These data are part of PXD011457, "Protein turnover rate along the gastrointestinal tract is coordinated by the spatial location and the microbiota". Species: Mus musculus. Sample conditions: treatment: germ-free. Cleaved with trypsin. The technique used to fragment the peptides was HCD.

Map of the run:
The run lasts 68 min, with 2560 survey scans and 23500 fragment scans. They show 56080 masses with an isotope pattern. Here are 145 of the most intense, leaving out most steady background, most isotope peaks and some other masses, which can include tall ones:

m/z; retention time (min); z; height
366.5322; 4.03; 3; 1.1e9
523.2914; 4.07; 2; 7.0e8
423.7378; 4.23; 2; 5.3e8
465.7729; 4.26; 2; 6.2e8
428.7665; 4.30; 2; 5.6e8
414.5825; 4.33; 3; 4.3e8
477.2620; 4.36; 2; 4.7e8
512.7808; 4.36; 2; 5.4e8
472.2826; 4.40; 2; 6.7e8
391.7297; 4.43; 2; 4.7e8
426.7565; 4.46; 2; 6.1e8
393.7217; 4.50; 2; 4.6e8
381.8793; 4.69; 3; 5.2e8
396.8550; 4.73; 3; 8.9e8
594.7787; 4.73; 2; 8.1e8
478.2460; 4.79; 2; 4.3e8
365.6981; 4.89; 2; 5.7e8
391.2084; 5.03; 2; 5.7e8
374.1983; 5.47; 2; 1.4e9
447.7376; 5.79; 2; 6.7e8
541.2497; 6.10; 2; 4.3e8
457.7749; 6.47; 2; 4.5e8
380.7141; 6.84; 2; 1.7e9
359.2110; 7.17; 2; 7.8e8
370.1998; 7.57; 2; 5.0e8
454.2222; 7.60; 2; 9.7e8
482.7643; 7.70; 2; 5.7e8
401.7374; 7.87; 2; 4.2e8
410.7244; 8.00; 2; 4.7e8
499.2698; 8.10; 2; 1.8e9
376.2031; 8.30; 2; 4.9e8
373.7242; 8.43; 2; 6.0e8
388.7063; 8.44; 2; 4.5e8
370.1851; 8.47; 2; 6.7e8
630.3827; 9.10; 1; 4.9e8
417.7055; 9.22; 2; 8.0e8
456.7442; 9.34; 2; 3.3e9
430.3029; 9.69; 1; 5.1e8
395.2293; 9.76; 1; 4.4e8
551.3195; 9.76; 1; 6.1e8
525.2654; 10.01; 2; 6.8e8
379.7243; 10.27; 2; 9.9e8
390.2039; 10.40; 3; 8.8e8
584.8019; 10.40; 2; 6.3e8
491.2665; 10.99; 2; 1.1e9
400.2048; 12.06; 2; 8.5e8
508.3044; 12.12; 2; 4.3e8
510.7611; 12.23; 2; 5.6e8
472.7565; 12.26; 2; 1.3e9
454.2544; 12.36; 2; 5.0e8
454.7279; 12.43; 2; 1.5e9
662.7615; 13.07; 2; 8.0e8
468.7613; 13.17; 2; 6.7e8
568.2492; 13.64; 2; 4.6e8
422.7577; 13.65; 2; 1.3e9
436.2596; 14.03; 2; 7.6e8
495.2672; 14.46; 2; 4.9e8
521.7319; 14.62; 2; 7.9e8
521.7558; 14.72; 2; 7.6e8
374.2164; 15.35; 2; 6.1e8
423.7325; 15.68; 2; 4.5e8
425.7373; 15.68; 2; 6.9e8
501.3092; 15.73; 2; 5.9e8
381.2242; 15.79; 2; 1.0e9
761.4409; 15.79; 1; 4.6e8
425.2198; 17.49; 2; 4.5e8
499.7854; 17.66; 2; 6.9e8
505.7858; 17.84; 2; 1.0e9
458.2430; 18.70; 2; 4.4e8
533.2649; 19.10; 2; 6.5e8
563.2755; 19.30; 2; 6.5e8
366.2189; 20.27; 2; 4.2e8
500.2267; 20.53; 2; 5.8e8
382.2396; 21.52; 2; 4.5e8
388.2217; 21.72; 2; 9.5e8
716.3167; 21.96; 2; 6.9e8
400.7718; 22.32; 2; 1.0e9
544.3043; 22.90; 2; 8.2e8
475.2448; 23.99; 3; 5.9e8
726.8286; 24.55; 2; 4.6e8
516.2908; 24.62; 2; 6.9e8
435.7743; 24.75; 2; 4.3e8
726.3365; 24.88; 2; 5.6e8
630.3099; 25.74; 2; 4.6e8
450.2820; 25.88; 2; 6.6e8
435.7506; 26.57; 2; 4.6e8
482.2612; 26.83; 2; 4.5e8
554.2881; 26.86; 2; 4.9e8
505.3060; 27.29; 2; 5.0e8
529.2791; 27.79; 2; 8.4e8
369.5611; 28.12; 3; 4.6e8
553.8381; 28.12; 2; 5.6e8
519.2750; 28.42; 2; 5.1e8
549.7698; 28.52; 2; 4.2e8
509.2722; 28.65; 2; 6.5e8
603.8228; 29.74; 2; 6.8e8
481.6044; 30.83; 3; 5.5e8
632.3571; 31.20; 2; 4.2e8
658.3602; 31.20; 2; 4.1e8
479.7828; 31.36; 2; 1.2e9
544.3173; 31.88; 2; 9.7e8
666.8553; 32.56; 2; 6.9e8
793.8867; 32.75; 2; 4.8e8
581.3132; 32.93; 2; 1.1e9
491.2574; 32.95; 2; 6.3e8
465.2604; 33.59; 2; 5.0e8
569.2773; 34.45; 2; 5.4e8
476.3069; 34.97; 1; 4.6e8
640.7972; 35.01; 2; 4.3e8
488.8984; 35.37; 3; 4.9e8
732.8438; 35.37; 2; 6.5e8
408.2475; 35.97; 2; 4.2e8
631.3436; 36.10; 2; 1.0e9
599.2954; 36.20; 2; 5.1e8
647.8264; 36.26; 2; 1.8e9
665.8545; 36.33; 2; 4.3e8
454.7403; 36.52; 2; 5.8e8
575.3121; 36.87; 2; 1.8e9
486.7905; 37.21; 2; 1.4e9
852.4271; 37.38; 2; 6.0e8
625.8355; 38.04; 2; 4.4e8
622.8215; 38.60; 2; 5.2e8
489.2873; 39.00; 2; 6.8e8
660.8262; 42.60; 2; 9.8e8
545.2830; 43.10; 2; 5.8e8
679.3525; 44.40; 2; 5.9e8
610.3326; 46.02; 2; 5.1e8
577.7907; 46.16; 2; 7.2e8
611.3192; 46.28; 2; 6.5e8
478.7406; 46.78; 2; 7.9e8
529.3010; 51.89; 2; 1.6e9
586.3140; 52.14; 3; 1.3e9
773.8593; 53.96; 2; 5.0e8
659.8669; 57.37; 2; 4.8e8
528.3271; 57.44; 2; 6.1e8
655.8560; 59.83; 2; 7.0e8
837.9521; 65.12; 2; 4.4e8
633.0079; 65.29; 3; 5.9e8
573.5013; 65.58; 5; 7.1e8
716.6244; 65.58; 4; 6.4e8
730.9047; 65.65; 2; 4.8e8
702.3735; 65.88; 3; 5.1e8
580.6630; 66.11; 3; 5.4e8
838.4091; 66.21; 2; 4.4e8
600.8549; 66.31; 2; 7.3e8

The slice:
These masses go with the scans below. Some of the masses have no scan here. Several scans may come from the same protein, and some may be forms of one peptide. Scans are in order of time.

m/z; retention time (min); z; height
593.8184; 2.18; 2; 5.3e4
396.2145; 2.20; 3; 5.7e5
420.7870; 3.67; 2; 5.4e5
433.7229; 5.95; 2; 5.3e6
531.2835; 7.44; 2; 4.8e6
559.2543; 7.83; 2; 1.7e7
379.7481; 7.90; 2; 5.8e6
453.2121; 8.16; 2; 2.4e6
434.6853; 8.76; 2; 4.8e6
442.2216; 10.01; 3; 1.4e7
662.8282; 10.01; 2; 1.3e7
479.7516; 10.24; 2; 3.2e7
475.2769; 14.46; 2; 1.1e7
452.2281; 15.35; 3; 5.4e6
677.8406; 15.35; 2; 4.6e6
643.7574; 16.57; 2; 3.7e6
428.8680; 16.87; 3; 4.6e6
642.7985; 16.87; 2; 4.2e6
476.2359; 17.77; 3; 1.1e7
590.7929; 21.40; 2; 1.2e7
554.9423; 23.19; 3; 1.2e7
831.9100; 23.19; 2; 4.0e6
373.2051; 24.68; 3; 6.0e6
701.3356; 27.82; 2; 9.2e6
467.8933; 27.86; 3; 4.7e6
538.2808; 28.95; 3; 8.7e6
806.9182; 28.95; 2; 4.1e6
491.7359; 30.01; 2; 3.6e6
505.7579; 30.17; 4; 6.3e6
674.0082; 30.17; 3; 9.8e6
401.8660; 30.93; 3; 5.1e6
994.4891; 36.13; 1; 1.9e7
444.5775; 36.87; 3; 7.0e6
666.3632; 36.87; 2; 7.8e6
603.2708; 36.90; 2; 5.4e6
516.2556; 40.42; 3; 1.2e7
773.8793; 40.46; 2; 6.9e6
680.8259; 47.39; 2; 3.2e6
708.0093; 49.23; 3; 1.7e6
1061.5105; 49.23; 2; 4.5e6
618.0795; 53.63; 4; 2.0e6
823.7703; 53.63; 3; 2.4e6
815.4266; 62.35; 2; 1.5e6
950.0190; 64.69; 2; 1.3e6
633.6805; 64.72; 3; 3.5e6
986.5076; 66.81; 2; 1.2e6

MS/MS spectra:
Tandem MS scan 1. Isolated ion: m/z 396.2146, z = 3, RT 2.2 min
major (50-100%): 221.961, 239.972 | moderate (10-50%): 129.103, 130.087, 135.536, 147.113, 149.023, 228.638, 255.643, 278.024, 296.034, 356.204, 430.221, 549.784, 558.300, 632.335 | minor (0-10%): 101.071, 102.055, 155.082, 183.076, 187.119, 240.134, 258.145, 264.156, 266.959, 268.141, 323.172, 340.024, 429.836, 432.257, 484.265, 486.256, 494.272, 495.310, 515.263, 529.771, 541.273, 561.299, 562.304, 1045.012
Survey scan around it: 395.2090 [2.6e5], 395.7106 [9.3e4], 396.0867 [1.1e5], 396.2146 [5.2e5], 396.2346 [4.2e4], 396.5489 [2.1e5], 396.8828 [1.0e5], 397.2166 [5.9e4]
Fragment matches: 147.113 is y1 +K, 432.257 is y3 +RE, 561.299 is y4 +E, 632.335 is y5 +A, 494.272 is y8 2+ +RQA, 558.300 is y9 2+ +Q, 356.204 is b3 +AQR, 484.265 is b4 +Q, 129.103 is y1-H2O, 130.087 is y1-NH3, 258.145 is y2-H2O, 549.784 is y9-NH3 2+, 183.076 is b2-NH3, 101.071 is Imm-Q, 102.055 is Imm-E
Candidates:
1. AQRQAAEREK (very high, 99%)
From: Syntaxin-7 (Stx7, O70439)

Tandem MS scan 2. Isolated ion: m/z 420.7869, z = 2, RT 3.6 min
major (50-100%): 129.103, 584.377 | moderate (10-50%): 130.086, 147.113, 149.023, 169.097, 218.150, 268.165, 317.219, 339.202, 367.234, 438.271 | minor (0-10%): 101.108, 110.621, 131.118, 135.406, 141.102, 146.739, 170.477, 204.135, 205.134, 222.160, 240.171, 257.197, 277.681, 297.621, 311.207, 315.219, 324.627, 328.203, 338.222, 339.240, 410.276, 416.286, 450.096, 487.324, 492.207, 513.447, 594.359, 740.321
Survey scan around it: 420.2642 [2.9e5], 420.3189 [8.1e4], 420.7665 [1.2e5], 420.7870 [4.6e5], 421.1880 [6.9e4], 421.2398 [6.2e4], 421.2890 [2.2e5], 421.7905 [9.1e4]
Fragment matches: 147.113 is y1 +K, 218.150 is y2 +A, 317.219 is y3 +V, 416.286 is y4 +V, 487.324 is y5 +A, 584.377 is y6 +P, 257.197 is b2 +KK, 129.103 is y1-H2O, 130.086 is y1-NH3, 240.171 is b2-NH3, 101.108 is a1, 268.165 is internal-PAV, 367.234 is internal-PAVV, 438.271 is internal-PAVVA
Candidates:
1. KKPAVVAK (very high, 99%)
From: Elongation factor 1-beta (Eef1b, O70251)

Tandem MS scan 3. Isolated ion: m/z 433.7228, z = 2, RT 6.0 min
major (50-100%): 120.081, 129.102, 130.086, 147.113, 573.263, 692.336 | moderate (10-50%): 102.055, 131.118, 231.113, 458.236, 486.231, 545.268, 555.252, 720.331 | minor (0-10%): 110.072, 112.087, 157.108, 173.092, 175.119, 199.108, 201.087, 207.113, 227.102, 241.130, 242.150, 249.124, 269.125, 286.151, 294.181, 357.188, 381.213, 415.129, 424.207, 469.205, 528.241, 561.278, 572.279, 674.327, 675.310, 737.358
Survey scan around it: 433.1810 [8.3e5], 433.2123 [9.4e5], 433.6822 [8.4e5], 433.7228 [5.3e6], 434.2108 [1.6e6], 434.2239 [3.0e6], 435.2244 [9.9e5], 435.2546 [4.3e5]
Fragment matches: 147.113 is y1 +K, 294.181 is y2 +F, 381.213 is y3 +S, 286.151 is b2 +RE, 357.188 is b3 +A, 486.231 is b4 +E, 573.263 is b5 +S, 720.331 is b6 +F, 129.102 is y1-H2O, 130.086 is y1-NH3, 269.125 is b2-NH3, 469.205 is b4-NH3, 555.252 is b5-H2O, 458.236 is a4, 545.268 is a5, 692.336 is a6, 173.092 is internal-EA-CO, 201.087 is internal-EA, 102.055 is Imm-E, 112.087 is Imm-R-NH3, 120.081 is Imm-F
Candidates:
1. REAESFK (high, 95%)
From: DnaJ homolog subfamily C member 7 (Dnajc7, Q9QYI3)

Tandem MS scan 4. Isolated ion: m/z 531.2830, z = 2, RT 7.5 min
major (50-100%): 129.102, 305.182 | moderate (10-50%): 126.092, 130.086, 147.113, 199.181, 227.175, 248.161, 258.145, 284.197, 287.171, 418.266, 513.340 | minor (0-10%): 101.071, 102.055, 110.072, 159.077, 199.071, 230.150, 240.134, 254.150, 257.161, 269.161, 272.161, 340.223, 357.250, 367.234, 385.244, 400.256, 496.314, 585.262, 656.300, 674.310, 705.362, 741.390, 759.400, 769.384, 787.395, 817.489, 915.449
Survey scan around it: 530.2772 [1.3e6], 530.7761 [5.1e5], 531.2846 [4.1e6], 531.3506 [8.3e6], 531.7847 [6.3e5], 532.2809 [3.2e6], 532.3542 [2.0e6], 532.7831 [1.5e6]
Fragment matches: 147.113 is y1 +K, 230.150 is y4 2+ +ALQ, 817.489 is y7 +TTR, 674.310 is b6, 787.395 is b7 +L, 915.449 is b8 +Q, 129.102 is y1-H2O, 130.086 is y1-NH3, 257.161 is y2-H2O, 258.145 is y2-NH3, 585.262 is b5-H2O, 656.300 is b6-H2O, 769.384 is b7-H2O, 102.055 is a1, 759.400 is a7, 101.071 is Imm-Q
Candidates:
1. EDTTRALQK (very high, 99%)
From: Epiplakin (Eppk1, Q8R0W0)

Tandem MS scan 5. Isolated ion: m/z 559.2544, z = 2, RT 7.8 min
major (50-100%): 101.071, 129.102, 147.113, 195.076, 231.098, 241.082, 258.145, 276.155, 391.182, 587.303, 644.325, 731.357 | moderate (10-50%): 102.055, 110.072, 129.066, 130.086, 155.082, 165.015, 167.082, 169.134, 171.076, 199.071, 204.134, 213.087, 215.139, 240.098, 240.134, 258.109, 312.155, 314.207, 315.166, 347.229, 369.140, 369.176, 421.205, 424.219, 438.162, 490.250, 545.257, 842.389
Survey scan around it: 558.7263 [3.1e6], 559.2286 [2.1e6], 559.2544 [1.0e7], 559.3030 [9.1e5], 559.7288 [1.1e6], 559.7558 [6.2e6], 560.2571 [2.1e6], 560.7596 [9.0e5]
Fragment matches: 147.113 is y1 +K, 276.155 is y2 +E, 391.182 is y3 +D, 490.250 is y4 +V, 587.303 is y5 +P, 644.325 is y6 +G, 731.357 is y7 +S, 129.102 is y1-H2O, 130.086 is y1-NH3, 258.145 is y2-H2O, 842.389 is y8-NH3, 421.205 is y8-H2O 2+, 241.082 is b2-H2O, 369.140 is b3-H2O, 102.055 is a1, 231.098 is a2, 155.082 is internal-GP, 240.098 is internal-EQ-H2O, 258.109 is internal-EQ, 312.155 is internal-PVD, 369.176 is internal-GPVD, 101.071 is Imm-Q
Candidates:
1. EEQSGPVDEK (very high, 98%)
From: Vacuolar protein sorting-associated protein 4B (Vps4b, P46467)

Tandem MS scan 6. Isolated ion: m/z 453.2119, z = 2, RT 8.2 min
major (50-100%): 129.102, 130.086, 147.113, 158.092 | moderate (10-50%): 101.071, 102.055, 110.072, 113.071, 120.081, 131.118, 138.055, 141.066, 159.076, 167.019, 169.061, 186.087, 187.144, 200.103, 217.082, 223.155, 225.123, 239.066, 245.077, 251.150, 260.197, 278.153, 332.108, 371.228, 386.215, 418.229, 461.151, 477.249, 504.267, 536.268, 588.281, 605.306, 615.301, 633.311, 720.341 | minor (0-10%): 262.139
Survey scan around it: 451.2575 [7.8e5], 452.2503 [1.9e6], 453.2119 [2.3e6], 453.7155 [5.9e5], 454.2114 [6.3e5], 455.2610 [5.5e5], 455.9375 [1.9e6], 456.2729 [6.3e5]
Fragment matches: 147.113 is y1 +K, 260.197 is y2 +I, 504.267 is y4 +DE, 633.311 is y5 +E, 720.341 is y6 +S, 186.087 is b2 +NA, 129.102 is y1-H2O, 130.086 is y1-NH3, 371.228 is y3-H2O, 615.301 is y5-H2O, 169.061 is b2-NH3, 158.092 is a2, 141.066 is internal-AS-H2O, 159.076 is internal-AS, 217.082 is internal-SE, 245.077 is internal-ED, 332.108 is internal-SED, 461.151 is internal-SEDE, 102.055 is Imm-E
Candidates:
1. NASEDEIK (high, 90%)
From: DnaJ homolog subfamily C member 7 (Dnajc7, Q9QYI3)

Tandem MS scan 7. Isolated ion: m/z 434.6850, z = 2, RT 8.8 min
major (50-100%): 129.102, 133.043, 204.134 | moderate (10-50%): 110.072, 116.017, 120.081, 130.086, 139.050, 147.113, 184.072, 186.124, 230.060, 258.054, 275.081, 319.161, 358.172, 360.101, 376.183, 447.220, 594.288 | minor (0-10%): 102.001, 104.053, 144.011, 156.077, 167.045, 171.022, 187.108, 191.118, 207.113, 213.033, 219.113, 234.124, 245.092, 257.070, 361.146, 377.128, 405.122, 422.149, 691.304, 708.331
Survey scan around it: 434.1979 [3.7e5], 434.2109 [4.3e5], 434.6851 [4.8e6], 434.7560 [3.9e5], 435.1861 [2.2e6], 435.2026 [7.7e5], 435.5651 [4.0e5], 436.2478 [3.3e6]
Fragment matches: 147.113 is y1 +K, 204.134 is y2 +G, 319.161 is y3 +D, 376.183 is y4 +G, 447.220 is y5 +A, 594.288 is y6 +F, 708.331 is y7 +N, 275.081 is b2 +C[Carbamidomethyl]N, 422.149 is b3 +F, 129.102 is y1-H2O, 130.086 is y1-NH3, 186.124 is y2-H2O, 187.108 is y2-NH3, 358.172 is y4-H2O, 691.304 is y7-NH3, 257.070 is b2-H2O, 258.054 is b2-NH3, 405.122 is b3-NH3, 133.043 is a1, 191.118 is internal-FA-CO, 219.113 is internal-FA, 120.081 is Imm-F
Candidates:
1. C[Carbamidomethyl]NFAGDGK (very high, 99%)
From: Arpin (Arpin, Q9D0A3)

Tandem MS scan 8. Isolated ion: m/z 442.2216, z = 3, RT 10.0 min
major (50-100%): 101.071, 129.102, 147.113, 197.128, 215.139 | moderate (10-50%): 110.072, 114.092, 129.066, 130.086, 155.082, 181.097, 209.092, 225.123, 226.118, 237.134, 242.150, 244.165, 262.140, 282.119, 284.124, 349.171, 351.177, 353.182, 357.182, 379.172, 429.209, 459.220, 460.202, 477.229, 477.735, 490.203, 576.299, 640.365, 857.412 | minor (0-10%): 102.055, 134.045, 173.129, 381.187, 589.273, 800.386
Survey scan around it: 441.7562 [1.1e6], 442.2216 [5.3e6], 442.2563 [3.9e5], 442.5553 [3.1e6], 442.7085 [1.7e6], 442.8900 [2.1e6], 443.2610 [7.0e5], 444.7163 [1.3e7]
Fragment matches: 147.113 is y1 +K, 262.140 is y2 +D, 349.171 is y3 +S, 477.229 is y4 +Q, 576.299 is y5 +V, 357.182 is y6 2+ +H, 800.386 is y7 +S, 857.412 is y8 +G, 429.209 is y8 2+, 477.735 is y9 2+ +P, 129.102 is y1-H2O, 130.086 is y1-NH3, 459.220 is y4-H2O, 460.202 is y4-NH3, 225.123 is b2-H2O, 353.182 is b3-H2O, 102.055 is a1, 215.139 is a2, 155.082 is internal-PG, 226.118 is internal-QP, 237.134 is internal-HV, 242.150 is internal-LQ, 282.119 is internal-GSH, 379.172 is internal-PGSH, 381.187 is internal-GSHV, 101.071 is Imm-Q, 110.072 is Imm-H
Candidates:
1. ELQPGSHVQSDK (very high, 99%)
From: Choline dehydrogenase, mitochondrial (Chdh, Q8BJ64)

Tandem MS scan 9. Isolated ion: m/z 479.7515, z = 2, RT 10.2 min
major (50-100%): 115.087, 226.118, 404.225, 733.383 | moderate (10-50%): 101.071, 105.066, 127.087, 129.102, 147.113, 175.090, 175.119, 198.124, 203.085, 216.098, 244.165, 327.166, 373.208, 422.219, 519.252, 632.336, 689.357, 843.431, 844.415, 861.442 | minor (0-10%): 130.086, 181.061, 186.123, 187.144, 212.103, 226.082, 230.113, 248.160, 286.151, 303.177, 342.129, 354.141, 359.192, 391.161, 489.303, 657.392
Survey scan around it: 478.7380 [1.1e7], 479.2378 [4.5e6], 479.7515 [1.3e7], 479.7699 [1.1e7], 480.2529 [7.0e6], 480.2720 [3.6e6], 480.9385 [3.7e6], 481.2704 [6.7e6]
Fragment matches: 175.119 is y1 +R, 303.177 is y2 +Q, 404.225 is y3 +T, 519.252 is y4 +D, 632.336 is y5 +L, 733.383 is y6 +T, 861.442 is y7 +Q, 226.118 is b2 +PQ, 327.166 is b3 +T, 286.151 is y2-NH3, 843.431 is y7-H2O, 844.415 is y7-NH3, 422.219 is y7-H2O 2+, 198.124 is a2, 212.103 is internal-QT-H2O, 230.113 is internal-QT, 101.071 is Imm-Q
Candidates:
1. PQTLDTQR (very high, 99%)
From: Choline dehydrogenase, mitochondrial (Chdh, Q8BJ64)

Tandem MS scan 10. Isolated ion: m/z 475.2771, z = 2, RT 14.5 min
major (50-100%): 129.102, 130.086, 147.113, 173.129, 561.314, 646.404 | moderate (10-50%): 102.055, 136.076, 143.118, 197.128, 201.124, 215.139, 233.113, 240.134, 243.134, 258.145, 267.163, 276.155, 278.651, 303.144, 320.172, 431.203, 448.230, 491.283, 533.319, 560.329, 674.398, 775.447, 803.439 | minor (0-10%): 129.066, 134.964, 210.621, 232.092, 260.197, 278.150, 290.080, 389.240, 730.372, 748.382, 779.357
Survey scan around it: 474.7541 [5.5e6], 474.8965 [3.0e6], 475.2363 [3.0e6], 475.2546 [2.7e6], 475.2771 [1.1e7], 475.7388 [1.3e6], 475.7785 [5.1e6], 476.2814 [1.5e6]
Fragment matches: 147.113 is y1 +K, 276.155 is y2 +E, 389.240 is y3 +L, 320.172 is b2 +YR, 448.230 is b3 +Q, 561.314 is b4 +I, 674.398 is b5 +L, 803.439 is b6 +E, 129.102 is y1-H2O, 130.086 is y1-NH3, 258.145 is y2-H2O, 303.144 is b2-NH3, 431.203 is b3-NH3, 533.319 is a4, 646.404 is a5, 775.447 is a6, 215.139 is internal-LE-CO, 243.134 is internal-LE, 102.055 is Imm-E, 136.076 is Imm-Y
Candidates:
1. YRQILEK (high, 95%)
From: COP9 signalosome complex subunit 4 (Cops4, O88544)

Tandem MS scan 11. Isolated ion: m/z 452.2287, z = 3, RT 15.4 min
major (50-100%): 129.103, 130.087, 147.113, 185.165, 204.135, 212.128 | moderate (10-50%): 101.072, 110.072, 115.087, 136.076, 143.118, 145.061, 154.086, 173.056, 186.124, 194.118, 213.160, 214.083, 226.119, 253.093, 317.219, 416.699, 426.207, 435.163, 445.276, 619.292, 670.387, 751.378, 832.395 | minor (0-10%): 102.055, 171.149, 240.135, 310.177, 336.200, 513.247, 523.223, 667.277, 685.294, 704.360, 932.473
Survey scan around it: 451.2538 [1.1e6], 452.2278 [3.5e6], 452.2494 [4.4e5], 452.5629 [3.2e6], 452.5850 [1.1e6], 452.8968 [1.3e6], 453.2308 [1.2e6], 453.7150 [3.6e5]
Fragment matches: 147.113 is y1 +K, 204.135 is y2 +G, 317.219 is y3 +L, 445.276 is y5 +GA, 670.387 is y7 +PQ, 173.056 is b2 +DG, 513.247 is b5 +SPR, 685.294 is b7 +GD, 129.103 is y1-H2O, 130.087 is y1-NH3, 186.124 is y2-H2O, 667.277 is b7-H2O, 145.061 is a2, 426.207 is internal-PRGD, 101.072 is Imm-Q
Candidates:
1. DGSPRGDPQGALGK (very high, 99%)
From: Epiplakin (Eppk1, Q8R0W0)

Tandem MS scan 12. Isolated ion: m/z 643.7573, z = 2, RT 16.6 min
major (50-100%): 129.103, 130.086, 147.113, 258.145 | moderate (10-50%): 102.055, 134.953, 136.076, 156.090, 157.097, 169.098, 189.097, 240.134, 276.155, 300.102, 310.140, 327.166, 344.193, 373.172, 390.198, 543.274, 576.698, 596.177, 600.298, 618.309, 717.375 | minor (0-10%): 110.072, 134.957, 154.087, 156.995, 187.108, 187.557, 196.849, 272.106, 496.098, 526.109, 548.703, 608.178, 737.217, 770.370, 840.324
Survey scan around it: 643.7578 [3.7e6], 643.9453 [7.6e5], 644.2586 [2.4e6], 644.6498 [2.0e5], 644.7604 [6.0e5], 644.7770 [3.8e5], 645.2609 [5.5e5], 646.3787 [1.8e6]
Fragment matches: none
Candidates: no confident match

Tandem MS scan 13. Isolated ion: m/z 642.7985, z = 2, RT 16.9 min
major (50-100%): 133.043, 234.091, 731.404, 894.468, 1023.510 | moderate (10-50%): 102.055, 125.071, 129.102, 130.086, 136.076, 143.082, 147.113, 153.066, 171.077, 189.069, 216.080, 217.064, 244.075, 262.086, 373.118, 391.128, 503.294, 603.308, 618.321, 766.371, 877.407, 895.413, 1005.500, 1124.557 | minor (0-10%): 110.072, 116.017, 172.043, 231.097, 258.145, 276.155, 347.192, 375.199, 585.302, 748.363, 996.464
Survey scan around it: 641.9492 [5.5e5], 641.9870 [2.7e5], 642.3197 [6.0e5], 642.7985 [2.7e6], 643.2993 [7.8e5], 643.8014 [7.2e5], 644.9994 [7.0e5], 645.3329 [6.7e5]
Fragment matches: 147.113 is y1 +K, 276.155 is y2 +E, 347.192 is y3 +A, 503.294 is y4 +R, 618.321 is y5 +D, 731.404 is y6 +L, 894.468 is y7 +Y, 1023.510 is y8 +E, 1124.557 is y9 +T, 262.086 is b2 +C[Carbamidomethyl]T, 391.128 is b3 +E, 129.102 is y1-H2O, 130.086 is y1-NH3, 258.145 is y2-H2O, 1005.500 is y8-H2O, 244.075 is b2-H2O, 373.118 is b3-H2O, 133.043 is a1, 234.091 is a2, 231.097 is internal-TE, 102.055 is Imm-E, 136.076 is Imm-Y
Candidates:
1. C[Carbamidomethyl]TEYLDRAEK (very high, 99%)
From: Vacuolar protein sorting-associated protein 4B (Vps4b, P46467)

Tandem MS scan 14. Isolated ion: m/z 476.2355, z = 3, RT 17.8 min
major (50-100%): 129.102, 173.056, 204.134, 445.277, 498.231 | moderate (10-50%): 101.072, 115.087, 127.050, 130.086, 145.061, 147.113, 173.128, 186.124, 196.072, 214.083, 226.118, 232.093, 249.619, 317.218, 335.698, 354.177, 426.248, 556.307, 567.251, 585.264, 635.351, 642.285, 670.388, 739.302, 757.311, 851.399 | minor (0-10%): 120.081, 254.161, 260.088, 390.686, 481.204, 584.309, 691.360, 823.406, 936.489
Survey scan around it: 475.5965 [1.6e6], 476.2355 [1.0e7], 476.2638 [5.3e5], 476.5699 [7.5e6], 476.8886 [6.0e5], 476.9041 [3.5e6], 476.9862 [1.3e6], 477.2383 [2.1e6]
Fragment matches: 147.113 is y1 +K, 204.134 is y2 +G, 317.218 is y3 +L, 445.277 is y5 +GA, 670.388 is y7 +PQ, 335.698 is y7 2+, 584.309 is y11 2+, 173.056 is b2 +DG, 260.088 is b3 +S, 642.285 is b6 +PRE, 757.311 is b7 +D, 129.102 is y1-H2O, 130.086 is y1-NH3, 186.124 is y2-H2O, 556.307 is y6-NH3, 739.302 is b7-H2O, 145.061 is a2, 232.093 is a3, 226.118 is internal-PQ, 254.161 is internal-PR, 354.177 is internal-PQGA, 498.231 is internal-PRED, 101.072 is Imm-Q
Candidates:
1. DGSPREDPQGALGK (very high, 99%)
From: Epiplakin (Eppk1, Q8R0W0)

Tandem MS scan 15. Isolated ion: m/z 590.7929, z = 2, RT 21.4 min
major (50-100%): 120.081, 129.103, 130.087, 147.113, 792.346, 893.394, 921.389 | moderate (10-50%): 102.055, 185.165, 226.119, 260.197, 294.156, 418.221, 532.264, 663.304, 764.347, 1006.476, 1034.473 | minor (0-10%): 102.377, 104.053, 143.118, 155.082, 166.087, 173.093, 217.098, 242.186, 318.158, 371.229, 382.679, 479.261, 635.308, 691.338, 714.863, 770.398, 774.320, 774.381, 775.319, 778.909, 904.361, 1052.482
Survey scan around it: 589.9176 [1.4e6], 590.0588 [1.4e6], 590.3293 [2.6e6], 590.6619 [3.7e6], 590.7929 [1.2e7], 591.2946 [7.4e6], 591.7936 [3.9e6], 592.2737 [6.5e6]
Fragment matches: 147.113 is y1 +K, 260.197 is y2 +L, 418.221 is b3 +FNR, 532.264 is b4 +N, 663.304 is b5 +M, 792.346 is b6 +E, 921.389 is b7 +E, 1034.473 is b8 +L, 129.103 is y1-H2O, 130.087 is y1-NH3, 242.186 is y2-H2O, 371.229 is y3-H2O, 775.319 is b6-NH3, 904.361 is b7-NH3, 635.308 is a5, 764.347 is a6, 893.394 is a7, 1006.476 is a8, 102.055 is Imm-E, 104.053 is Imm-M, 120.081 is Imm-F
Candidates:
1. FNRNMEELK (very high, 99%)
From: Apolipoprotein A-IV (Apoa4, P06728)

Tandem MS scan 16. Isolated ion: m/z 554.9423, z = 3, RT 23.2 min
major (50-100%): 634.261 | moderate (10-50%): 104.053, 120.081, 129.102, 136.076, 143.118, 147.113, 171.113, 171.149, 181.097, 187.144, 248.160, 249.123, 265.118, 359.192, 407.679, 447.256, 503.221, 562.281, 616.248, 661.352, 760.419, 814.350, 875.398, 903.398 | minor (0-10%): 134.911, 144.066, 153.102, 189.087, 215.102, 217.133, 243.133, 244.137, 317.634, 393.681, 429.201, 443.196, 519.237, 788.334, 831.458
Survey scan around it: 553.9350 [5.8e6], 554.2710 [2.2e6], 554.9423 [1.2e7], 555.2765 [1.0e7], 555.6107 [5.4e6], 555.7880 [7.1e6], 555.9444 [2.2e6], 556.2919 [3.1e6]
Fragment matches: 147.113 is y1 +K, 248.160 is y2 +T, 447.256 is y4 +AQ, 562.281 is y5 +D, 661.352 is y6 +V, 760.419 is y7 +V, 831.458 is y8 +A, 519.237 is b5, 634.261 is b6 +D, 317.634 is b6 2+, 903.398 is b9 +PTA, 129.102 is y1-H2O, 359.192 is y3-NH3, 616.248 is b6-H2O, 814.350 is b8-H2O, 407.679 is b8-H2O 2+, 443.196 is b9-H2O 2+, 875.398 is a9, 143.118 is internal-AV-CO, 171.113 is internal-AV, 215.102 is internal-VD, 104.053 is Imm-M
Candidates:
1. MGRSSDPTAVVDAQTK (very high, 99%)
From: Choline dehydrogenase, mitochondrial (Chdh, Q8BJ64)

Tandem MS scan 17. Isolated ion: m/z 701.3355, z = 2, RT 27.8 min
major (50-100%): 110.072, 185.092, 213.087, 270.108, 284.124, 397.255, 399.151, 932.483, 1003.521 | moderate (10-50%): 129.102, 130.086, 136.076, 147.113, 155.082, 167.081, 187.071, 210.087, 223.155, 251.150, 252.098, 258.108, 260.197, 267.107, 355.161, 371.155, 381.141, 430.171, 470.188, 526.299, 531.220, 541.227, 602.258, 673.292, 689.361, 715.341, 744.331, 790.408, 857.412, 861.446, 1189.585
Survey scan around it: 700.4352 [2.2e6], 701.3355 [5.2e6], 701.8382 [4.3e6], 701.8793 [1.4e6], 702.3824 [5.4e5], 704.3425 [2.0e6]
Fragment matches: 147.113 is y1 +K, 260.197 is y2 +I, 397.255 is y3 +H, 526.299 is y4 +E, 689.361 is y5 +Y, 790.408 is y6 +T, 861.446 is y7 +A, 932.483 is y8 +A, 1003.521 is y9 +A, 1189.585 is y11 +GE, 213.087 is b2 +DP, 270.108 is b3 +G, 399.151 is b4 +E, 470.188 is b5 +A, 541.227 is b6 +A, 129.102 is y1-H2O, 130.086 is y1-NH3, 252.098 is b3-H2O, 381.141 is b4-H2O, 185.092 is a2, 371.155 is a4, 155.082 is internal-PG, 187.071 is internal-GE, 223.155 is internal-HI-CO, 251.150 is internal-HI, 258.108 is internal-GEA, 267.107 is internal-EH, 284.124 is internal-PGE, 355.161 is internal-PGEA, 430.171 is internal-YEH, 531.220 is internal-TYEH, 110.072 is Imm-H, 136.076 is Imm-Y
Candidates:
1. DPGEAAATYEHIK (very high, 99%)
From: Dehydrogenase/reductase SDR family member 11 (Dhrs11, Q3U0B3)

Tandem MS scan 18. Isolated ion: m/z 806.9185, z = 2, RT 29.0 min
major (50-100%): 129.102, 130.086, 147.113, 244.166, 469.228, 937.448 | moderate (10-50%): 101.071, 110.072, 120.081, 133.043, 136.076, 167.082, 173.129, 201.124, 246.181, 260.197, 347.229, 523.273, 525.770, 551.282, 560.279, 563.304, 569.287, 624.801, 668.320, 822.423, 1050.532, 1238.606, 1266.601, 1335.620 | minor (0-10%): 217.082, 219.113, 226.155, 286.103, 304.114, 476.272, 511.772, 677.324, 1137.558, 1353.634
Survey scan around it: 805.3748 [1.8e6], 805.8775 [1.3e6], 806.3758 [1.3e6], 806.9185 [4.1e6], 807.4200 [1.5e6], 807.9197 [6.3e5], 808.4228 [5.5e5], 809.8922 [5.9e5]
Fragment matches: 147.113 is y1 +K, 260.197 is y2 +I, 347.229 is y3 +S, 476.272 is y4 +E, 563.304 is y5 +S, 523.273 is b5, 822.423 is b8 +ALD, 937.448 is b9 +D, 469.228 is b9 2+, 1050.532 is b10 +I, 525.770 is b10 2+, 1137.558 is b11 +S, 569.287 is b11 2+, 1266.601 is b12 +E, 1353.634 is b13 +S, 677.324 is b13 2+, 129.102 is y1-H2O, 130.086 is y1-NH3, 560.279 is b11-H2O 2+, 624.801 is b12-H2O 2+, 1335.620 is b13-H2O, 668.320 is b13-H2O 2+, 1238.606 is a12, 173.129 is internal-IS-CO, 201.124 is internal-IS, 217.082 is internal-SE, 286.103 is internal-SES-H2O, 304.114 is internal-SES, 110.072 is Imm-H
Candidates:
1. AASHRALDDISESIK (very high, 99%)
From: Oligoribonuclease, mitochondrial (Rexo2, Q9D8S4)

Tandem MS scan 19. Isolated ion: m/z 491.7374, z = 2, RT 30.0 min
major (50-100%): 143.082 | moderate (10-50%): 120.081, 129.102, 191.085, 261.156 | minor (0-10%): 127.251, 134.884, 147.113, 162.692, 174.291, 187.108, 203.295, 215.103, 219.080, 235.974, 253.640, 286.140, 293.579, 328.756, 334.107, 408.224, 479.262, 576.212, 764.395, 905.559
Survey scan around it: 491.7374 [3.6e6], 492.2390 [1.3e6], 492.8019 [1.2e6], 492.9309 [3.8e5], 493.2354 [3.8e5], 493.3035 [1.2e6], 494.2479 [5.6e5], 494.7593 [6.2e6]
Fragment matches: 147.113 is y1 +K, 261.156 is y2 +N, 408.224 is y3 +F, 479.262 is y4 +A, 764.395 is y7 +DVA, 219.080 is b2 +SM, 334.107 is b3 +D, 129.102 is y1-H2O, 191.085 is a2, 286.140 is internal-DVA, 120.081 is Imm-F
Candidates:
1. SMDVAAFNK (very high, 99%)
From: Elongation factor 1-beta (Eef1b, O70251)

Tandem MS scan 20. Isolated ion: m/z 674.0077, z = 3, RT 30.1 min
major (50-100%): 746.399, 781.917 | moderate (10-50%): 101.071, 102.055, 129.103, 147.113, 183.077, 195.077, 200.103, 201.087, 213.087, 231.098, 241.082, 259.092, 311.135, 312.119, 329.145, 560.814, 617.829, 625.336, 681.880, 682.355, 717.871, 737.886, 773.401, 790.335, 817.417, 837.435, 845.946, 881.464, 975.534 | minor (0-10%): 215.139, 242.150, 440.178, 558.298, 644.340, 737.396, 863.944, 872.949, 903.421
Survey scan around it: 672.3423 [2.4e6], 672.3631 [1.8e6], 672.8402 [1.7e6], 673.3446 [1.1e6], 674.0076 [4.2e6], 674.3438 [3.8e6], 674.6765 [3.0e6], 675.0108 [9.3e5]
Fragment matches: 147.113 is y1 +K, 560.814 is y8 2+, 625.336 is y9 2+ +E, 681.880 is y10 2+ +I, 746.399 is y11 2+ +E, 781.917 is y12 2+ +A, 845.946 is y13 2+ +Q, 881.464 is y14 2+ +A, 259.092 is b2 +EE, 129.103 is y1-H2O, 975.534 is y7-NH3, 737.396 is y11-H2O 2+, 737.886 is y11-NH3 2+, 773.401 is y12-NH3 2+, 837.435 is y13-NH3 2+, 241.082 is b2-H2O, 312.119 is b3-H2O, 440.178 is b4-H2O, 102.055 is a1, 231.098 is a2, 183.077 is internal-EA-H2O, 200.103 is internal-AQ, 201.087 is internal-EA, 242.150 is internal-LQ, 311.135 is internal-EAQ-H2O, 329.145 is internal-EAQ, 101.071 is Imm-Q
Candidates:
1. EEAQAEIEQYRLQREK (very high, 99%)
From: V-type proton ATPase subunit G 1 (Atp6v1g1, Q9CR51)

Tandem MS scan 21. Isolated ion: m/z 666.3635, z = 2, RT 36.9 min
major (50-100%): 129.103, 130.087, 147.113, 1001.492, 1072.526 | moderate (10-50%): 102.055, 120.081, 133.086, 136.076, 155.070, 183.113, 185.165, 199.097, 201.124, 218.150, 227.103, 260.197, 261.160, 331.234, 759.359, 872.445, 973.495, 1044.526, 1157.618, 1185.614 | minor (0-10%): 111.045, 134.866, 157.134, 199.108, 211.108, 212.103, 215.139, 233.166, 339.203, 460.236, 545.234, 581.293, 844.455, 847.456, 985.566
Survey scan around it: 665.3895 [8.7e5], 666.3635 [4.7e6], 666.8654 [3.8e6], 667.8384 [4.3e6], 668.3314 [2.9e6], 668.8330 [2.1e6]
Fragment matches: 147.113 is y1 +K, 260.197 is y2 +L, 331.234 is y3 +A, 545.234 is b5, 759.359 is b7 +LT, 872.445 is b8 +L, 1001.492 is b9 +E, 1072.526 is b10 +A, 1185.614 is b11 +L, 129.103 is y1-H2O, 130.087 is y1-NH3, 844.455 is a8, 973.495 is a9, 1044.526 is a10, 1157.618 is a11, 215.139 is internal-LT, 102.055 is Imm-E
Candidates:
1. GDTDRLTLEALK (very high, 99%)
From: Arpin (Arpin, Q9D0A3)

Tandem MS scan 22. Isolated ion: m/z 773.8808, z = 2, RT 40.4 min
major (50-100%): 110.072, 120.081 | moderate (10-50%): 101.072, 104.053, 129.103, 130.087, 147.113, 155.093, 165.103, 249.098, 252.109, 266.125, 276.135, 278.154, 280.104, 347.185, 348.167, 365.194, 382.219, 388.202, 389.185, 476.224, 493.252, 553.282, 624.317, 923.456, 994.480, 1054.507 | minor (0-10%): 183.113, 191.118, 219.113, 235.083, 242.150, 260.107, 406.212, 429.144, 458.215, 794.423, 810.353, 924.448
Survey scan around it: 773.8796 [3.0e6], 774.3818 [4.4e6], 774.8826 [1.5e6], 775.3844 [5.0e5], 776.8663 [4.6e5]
Fragment matches: 147.113 is y1 +K, 278.154 is y2 +M, 406.212 is y3 +Q, 553.282 is y4 +F, 624.317 is y5 +A, 794.423 is y7 +GL, 1054.507 is y9 +ME, 365.194 is b3 +LNH, 493.252 is b4 +Q, 810.353 is b7 +MEG, 994.480 is b9 +LA, 129.103 is y1-H2O, 130.087 is y1-NH3, 388.202 is y3-H2O, 389.185 is y3-NH3, 347.185 is b3-H2O, 348.167 is b3-NH3, 476.224 is b4-NH3, 191.118 is internal-AF-CO, 219.113 is internal-AF, 242.150 is internal-GLA, 252.109 is internal-NH, 260.107 is internal-QM, 266.125 is internal-HQ, 276.135 is internal-FQ, 101.072 is Imm-Q, 104.053 is Imm-M, 110.072 is Imm-H, 120.081 is Imm-F
Candidates:
1. LNHQMEGLAFQMK (very high, 99%)
From: Apolipoprotein A-IV (Apoa4, P06728)

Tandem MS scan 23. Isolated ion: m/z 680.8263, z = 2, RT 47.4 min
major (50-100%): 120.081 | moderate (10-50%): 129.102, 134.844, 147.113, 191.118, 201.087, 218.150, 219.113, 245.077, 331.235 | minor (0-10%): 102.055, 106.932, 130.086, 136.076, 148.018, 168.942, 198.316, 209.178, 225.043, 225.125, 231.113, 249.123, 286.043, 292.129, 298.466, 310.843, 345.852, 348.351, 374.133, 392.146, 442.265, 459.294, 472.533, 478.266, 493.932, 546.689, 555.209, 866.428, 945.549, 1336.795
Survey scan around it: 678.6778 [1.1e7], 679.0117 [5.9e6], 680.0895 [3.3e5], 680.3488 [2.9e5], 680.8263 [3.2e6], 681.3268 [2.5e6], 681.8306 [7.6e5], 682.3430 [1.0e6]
Fragment matches: 147.113 is y1 +K, 218.150 is y2 +A, 331.235 is y3 +L, 459.294 is y4 +Q, 866.428 is y7 +DEY, 219.113 is b2 +FA, 129.102 is y1-H2O, 130.086 is y1-NH3, 442.265 is y4-NH3, 191.118 is a2, 201.087 is internal-AE, 245.077 is internal-DE, 292.129 is internal-YQ, 374.133 is internal-EFD-H2O, 392.146 is internal-EFD, 555.209 is internal-FDEY, 102.055 is Imm-E, 120.081 is Imm-F, 136.076 is Imm-Y
Candidates:
1. FAEFDEYQLAK (very high, 99%)
From: Telomerase protein component 1 (Tep1, P97499)

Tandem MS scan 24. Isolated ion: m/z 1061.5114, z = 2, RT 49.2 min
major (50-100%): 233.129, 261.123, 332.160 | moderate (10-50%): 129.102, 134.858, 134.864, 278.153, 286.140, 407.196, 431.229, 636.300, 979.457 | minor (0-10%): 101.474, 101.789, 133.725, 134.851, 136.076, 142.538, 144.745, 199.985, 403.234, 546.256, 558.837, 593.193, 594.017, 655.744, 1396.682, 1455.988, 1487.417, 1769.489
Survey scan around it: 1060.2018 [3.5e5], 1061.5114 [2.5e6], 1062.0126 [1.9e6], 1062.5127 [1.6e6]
Fragment matches: 278.153 is y2 +MK, 407.196 is y3 +E, 636.300 is y5 +TQ, 979.457 is y8 +NTQ, 261.123 is b2 +PY, 332.160 is b3 +A, 431.229 is b4 +V, 546.256 is b5 +D, 129.102 is y1-H2O, 233.129 is a2, 403.234 is a4, 286.140 is internal-AVD, 136.076 is Imm-Y
Candidates:
1. PYAVDLQDQINTQTQEMK (high, 90%)
From: Apolipoprotein A-IV (Apoa4, P06728)

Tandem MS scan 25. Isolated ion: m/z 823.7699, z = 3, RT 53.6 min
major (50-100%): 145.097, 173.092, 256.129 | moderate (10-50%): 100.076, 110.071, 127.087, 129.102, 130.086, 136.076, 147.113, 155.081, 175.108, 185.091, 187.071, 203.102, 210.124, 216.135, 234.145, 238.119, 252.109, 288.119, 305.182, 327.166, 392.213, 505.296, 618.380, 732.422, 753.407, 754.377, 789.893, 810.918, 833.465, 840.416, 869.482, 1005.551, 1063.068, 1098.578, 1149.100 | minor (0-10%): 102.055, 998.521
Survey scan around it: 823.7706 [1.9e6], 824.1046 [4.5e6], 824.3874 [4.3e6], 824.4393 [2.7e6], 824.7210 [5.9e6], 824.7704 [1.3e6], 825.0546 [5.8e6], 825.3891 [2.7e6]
Fragment matches: 147.113 is y1 +K, 234.145 is y2 +S, 305.182 is y3 +A, 392.213 is y4 +S, 505.296 is y5 +L, 618.380 is y6 +L, 732.422 is y7 +N, 869.482 is y8 +H, 998.521 is y9 +E, 833.465 is y15 2+, 1005.551 is y19 2+, 1063.068 is y20 2+ +D, 1098.578 is y21 2+ +A, 1149.100 is y22 2+ +T, 173.092 is b2 +AT, 129.102 is y1-H2O, 130.086 is y1-NH3, 216.135 is y2-H2O, 155.081 is b2-H2O, 256.129 is b3-H2O, 327.166 is b4-H2O, 145.097 is a2, 175.108 is internal-TT-CO, 185.091 is internal-TT-H2O, 187.071 is internal-AD, 203.102 is internal-TT, 252.109 is internal-HN, 288.119 is internal-TAD, 102.055 is Imm-E, 110.071 is Imm-H
Candidates:
1. ATTADGSSILDRAVIEHNLLSASK (very high, 99%)
From: COP9 signalosome complex subunit 4 (Cops4, O88544)

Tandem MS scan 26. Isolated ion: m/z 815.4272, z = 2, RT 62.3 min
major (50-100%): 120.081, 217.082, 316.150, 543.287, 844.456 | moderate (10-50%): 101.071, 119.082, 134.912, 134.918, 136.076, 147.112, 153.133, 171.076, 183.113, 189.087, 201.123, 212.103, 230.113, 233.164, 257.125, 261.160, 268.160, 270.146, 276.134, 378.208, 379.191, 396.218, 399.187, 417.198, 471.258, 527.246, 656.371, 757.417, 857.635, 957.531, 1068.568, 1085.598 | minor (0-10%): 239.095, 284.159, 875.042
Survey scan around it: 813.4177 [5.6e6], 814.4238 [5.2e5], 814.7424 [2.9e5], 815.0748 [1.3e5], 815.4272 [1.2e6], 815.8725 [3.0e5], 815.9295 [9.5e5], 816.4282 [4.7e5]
Fragment matches: 153.133 is y1 +K[Label:13C(6)], 268.160 is y2 +D, 396.218 is y3 +Q, 543.287 is y4 +F, 656.371 is y5 +L, 757.417 is y6 +T, 844.456 is y7 +S, 957.531 is y8 +L, 1085.598 is y9 +Q, 217.082 is b2 +TD, 316.150 is b3 +V, 417.198 is b4 +T, 378.208 is y3-H2O, 379.191 is y3-NH3, 1068.568 is y9-NH3, 399.187 is b4-H2O, 527.246 is b5-H2O, 189.087 is a2, 183.113 is internal-VT-H2O, 201.123 is internal-VT, 212.103 is internal-TQ-H2O, 230.113 is internal-TQ, 233.164 is internal-LF-CO, 257.125 is internal-QQ, 261.160 is internal-LF, 276.134 is internal-FQ, 471.258 is internal-TQQL, 101.071 is Imm-Q, 120.081 is Imm-F
Candidates:
1. TDVTQQLSTLFQDK[Label:13C(6)] (very high, 99%)
From: Apolipoprotein A-IV (Apoa4, P06728)

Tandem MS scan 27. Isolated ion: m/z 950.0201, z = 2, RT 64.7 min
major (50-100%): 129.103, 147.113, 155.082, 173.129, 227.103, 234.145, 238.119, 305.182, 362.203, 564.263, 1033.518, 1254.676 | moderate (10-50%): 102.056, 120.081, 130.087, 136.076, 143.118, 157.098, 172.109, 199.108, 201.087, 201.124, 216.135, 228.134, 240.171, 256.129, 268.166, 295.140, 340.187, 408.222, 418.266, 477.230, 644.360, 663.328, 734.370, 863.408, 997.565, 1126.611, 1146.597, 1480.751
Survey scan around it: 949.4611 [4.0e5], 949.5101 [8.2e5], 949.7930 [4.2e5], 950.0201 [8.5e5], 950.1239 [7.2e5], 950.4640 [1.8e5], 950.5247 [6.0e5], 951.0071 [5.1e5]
Fragment matches: 147.113 is y1 +K, 234.145 is y2 +S, 305.182 is y3 +A, 418.266 is y4 +L, 644.360 is y6 +PE, 201.124 is b2 +SL, 997.565 is b9, 1126.611 is b10 +E, 1254.676 is b11 +Q, 129.103 is y1-H2O, 130.087 is y1-NH3, 216.135 is y2-H2O, 173.129 is a2, 340.187 is internal-PEL, 102.056 is Imm-E
Candidates:
1. SLDDALRLIEQPELASK selected as M+1 (very high, 99%)
From: Dihydrofolate reductase (Dhfr, P00375)

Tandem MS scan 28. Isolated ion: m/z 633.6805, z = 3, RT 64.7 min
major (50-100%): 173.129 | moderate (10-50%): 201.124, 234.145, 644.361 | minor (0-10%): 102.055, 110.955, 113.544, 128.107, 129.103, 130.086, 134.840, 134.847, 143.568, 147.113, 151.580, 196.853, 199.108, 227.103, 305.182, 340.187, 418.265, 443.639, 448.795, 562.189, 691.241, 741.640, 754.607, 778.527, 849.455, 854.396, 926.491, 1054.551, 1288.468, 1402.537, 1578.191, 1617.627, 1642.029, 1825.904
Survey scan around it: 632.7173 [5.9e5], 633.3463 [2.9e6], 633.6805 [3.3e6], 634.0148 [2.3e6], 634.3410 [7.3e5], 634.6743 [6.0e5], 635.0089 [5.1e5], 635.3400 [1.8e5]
Fragment matches: 147.113 is y1 +K, 234.145 is y2 +S, 305.182 is y3 +A, 418.265 is y4 +L, 644.361 is y6 +PE, 849.455 is y15 2+, 201.124 is b2 +SL, 129.103 is y1-H2O, 130.086 is y1-NH3, 173.129 is a2, 199.108 is internal-PE-CO, 227.103 is internal-PE, 340.187 is internal-PEL, 102.055 is Imm-E
Candidates:
1. SLDDALRLIEQPELASK selected as M+1 (high, 90%)
From: Dihydrofolate reductase (Dhfr, P00375)

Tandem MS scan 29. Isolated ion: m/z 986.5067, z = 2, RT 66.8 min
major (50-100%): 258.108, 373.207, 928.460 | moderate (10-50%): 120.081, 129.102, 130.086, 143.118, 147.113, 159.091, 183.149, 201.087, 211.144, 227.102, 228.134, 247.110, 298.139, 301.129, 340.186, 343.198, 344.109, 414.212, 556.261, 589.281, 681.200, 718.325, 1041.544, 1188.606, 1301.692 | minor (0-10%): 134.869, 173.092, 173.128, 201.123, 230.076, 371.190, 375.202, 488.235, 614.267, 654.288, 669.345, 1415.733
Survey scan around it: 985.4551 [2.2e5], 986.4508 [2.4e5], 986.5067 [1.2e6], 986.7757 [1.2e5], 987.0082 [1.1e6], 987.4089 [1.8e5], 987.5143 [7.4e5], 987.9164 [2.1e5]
Fragment matches: 147.113 is y1 +K, 373.207 is y3 +PE, 488.235 is y4 +D, 589.281 is y5 +T, 718.325 is y6 +E, 928.460 is y8 +PL, 1041.544 is y9 +L, 1188.606 is y10 +F, 1301.692 is y11 +L, 1415.733 is y12 +N, 201.087 is b2 +AE, 258.108 is b3 +G, 371.190 is b4 +L, 129.102 is y1-H2O, 130.086 is y1-NH3, 654.288 is b6-NH3, 173.092 is a2, 343.198 is a4, 183.149 is internal-LP-CO, 211.144 is internal-LP, 227.102 is internal-PE, 228.134 is internal-NL, 301.129 is internal-WN, 340.186 is internal-PLE, 375.202 is internal-NLF, 414.212 is internal-LWN, 556.261 is internal-PLETD, 120.081 is Imm-F, 159.091 is Imm-W
Candidates:
1. AEGLWNLFLPLETDPEK (very high, 99%)
From: Acyl-CoA dehydrogenase family member 10 (Acad10, Q8K370)

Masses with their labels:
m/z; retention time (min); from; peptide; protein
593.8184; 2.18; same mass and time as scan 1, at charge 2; AQRQAAEREK; Stx7
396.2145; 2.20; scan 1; AQRQAAEREK; Stx7
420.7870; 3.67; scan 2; KKPAVVAK; Eef1b
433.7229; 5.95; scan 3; REAESFK; Dnajc7
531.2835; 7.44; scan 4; EDTTRALQK; Eppk1
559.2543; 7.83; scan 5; EEQSGPVDEK; Vps4b
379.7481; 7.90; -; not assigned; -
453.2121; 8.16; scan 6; NASEDEIK; Dnajc7
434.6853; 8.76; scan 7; C[Carbamidomethyl]NFAGDGK; Arpin
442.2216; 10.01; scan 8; ELQPGSHVQSDK; Chdh
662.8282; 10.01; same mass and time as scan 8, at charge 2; ELQPGSHVQSDK; Chdh
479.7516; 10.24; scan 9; PQTLDTQR; Chdh
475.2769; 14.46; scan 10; YRQILEK; Cops4
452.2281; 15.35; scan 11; DGSPRGDPQGALGK; Eppk1
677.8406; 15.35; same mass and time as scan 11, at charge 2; DGSPRGDPQGALGK; Eppk1
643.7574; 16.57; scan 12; not assigned; -
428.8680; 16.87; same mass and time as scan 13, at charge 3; C[Carbamidomethyl]TEYLDRAEK; Vps4b
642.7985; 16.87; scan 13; C[Carbamidomethyl]TEYLDRAEK; Vps4b
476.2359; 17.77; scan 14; DGSPREDPQGALGK; Eppk1
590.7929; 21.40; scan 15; FNRNMEELK; Apoa4
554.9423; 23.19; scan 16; MGRSSDPTAVVDAQTK; Chdh
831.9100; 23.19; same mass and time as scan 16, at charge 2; MGRSSDPTAVVDAQTK; Chdh
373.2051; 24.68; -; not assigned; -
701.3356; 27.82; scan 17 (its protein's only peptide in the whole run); DPGEAAATYEHIK; Dhrs11 (rests on one peptide)
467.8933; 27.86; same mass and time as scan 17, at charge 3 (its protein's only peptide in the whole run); DPGEAAATYEHIK; Dhrs11 (rests on one peptide)
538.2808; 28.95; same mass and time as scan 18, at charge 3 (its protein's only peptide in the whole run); AASHRALDDISESIK; Rexo2 (rests on one peptide)
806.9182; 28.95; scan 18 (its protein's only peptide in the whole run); AASHRALDDISESIK; Rexo2 (rests on one peptide)
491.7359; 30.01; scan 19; SMDVAAFNK; Eef1b
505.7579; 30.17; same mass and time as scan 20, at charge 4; EEAQAEIEQYRLQREK; Atp6v1g1
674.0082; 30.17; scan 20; EEAQAEIEQYRLQREK; Atp6v1g1
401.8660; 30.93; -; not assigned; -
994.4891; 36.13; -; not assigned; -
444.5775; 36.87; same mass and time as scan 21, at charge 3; GDTDRLTLEALK; Arpin
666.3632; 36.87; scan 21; GDTDRLTLEALK; Arpin
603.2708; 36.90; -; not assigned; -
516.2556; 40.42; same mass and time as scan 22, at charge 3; LNHQMEGLAFQMK; Apoa4
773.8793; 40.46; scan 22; LNHQMEGLAFQMK; Apoa4
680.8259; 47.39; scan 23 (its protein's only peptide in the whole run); FAEFDEYQLAK; Tep1 (rests on one peptide)
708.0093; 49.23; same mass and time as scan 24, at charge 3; PYAVDLQDQINTQTQEMK; Apoa4
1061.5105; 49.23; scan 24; PYAVDLQDQINTQTQEMK; Apoa4
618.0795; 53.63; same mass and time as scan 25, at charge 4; ATTADGSSILDRAVIEHNLLSASK; Cops4
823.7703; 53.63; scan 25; ATTADGSSILDRAVIEHNLLSASK; Cops4
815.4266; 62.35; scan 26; TDVTQQLSTLFQDK[Label:13C(6)]; Apoa4
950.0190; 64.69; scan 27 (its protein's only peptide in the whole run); SLDDALRLIEQPELASK selected as M+1; Dhfr (rests on one peptide)
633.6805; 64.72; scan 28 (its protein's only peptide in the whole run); SLDDALRLIEQPELASK selected as M+1; Dhfr (rests on one peptide)
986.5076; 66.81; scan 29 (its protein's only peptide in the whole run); AEGLWNLFLPLETDPEK; Acad10 (rests on one peptide)

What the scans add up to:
- Scans 2 and 19: 2 peptides of Elongation factor 1-beta (Eef1b, O70251). These scans cover residues 132-139 and 216-224 of its 225 residues.
- Scans 3 and 6: 2 peptides of DnaJ homolog subfamily C member 7 (Dnajc7, Q9QYI3). These scans cover residues 26-32 and 391-398 of its 494 residues.
- Scans 4, 11 and 14: 3 peptides of Epiplakin (Eppk1, Q8R0W0). These scans cover residues 2153-2161, 2506-2519 and 6111-6124 of its 6548 residues.
- Scans 5 and 13: 2 peptides of Vacuolar protein sorting-associated protein 4B (Vps4b, P46467). These scans cover residues 62-71 and 89-98 of its 444 residues.
- Scans 7 and 21: 2 peptides of Arpin (Arpin, Q9D0A3). These scans cover residues 106-117 and 183-190 of its 226 residues.
- Scans 8, 9 and 16: 3 peptides of Choline dehydrogenase, mitochondrial (Chdh, Q8BJ64). These scans cover residues 487-498, 520-535 and 589-596 of its 596 residues.
- Scans 10 and 25: 2 peptides of COP9 signalosome complex subunit 4 (Cops4, O88544). These scans cover residues 26-32 and 291-314 of its 406 residues.
- Scans 15, 22, 24 and 26: 4 peptides of Apolipoprotein A-IV (Apoa4, P06728). These scans cover residues 52-65, 137-154, 190-198 and 234-246 of its 395 residues.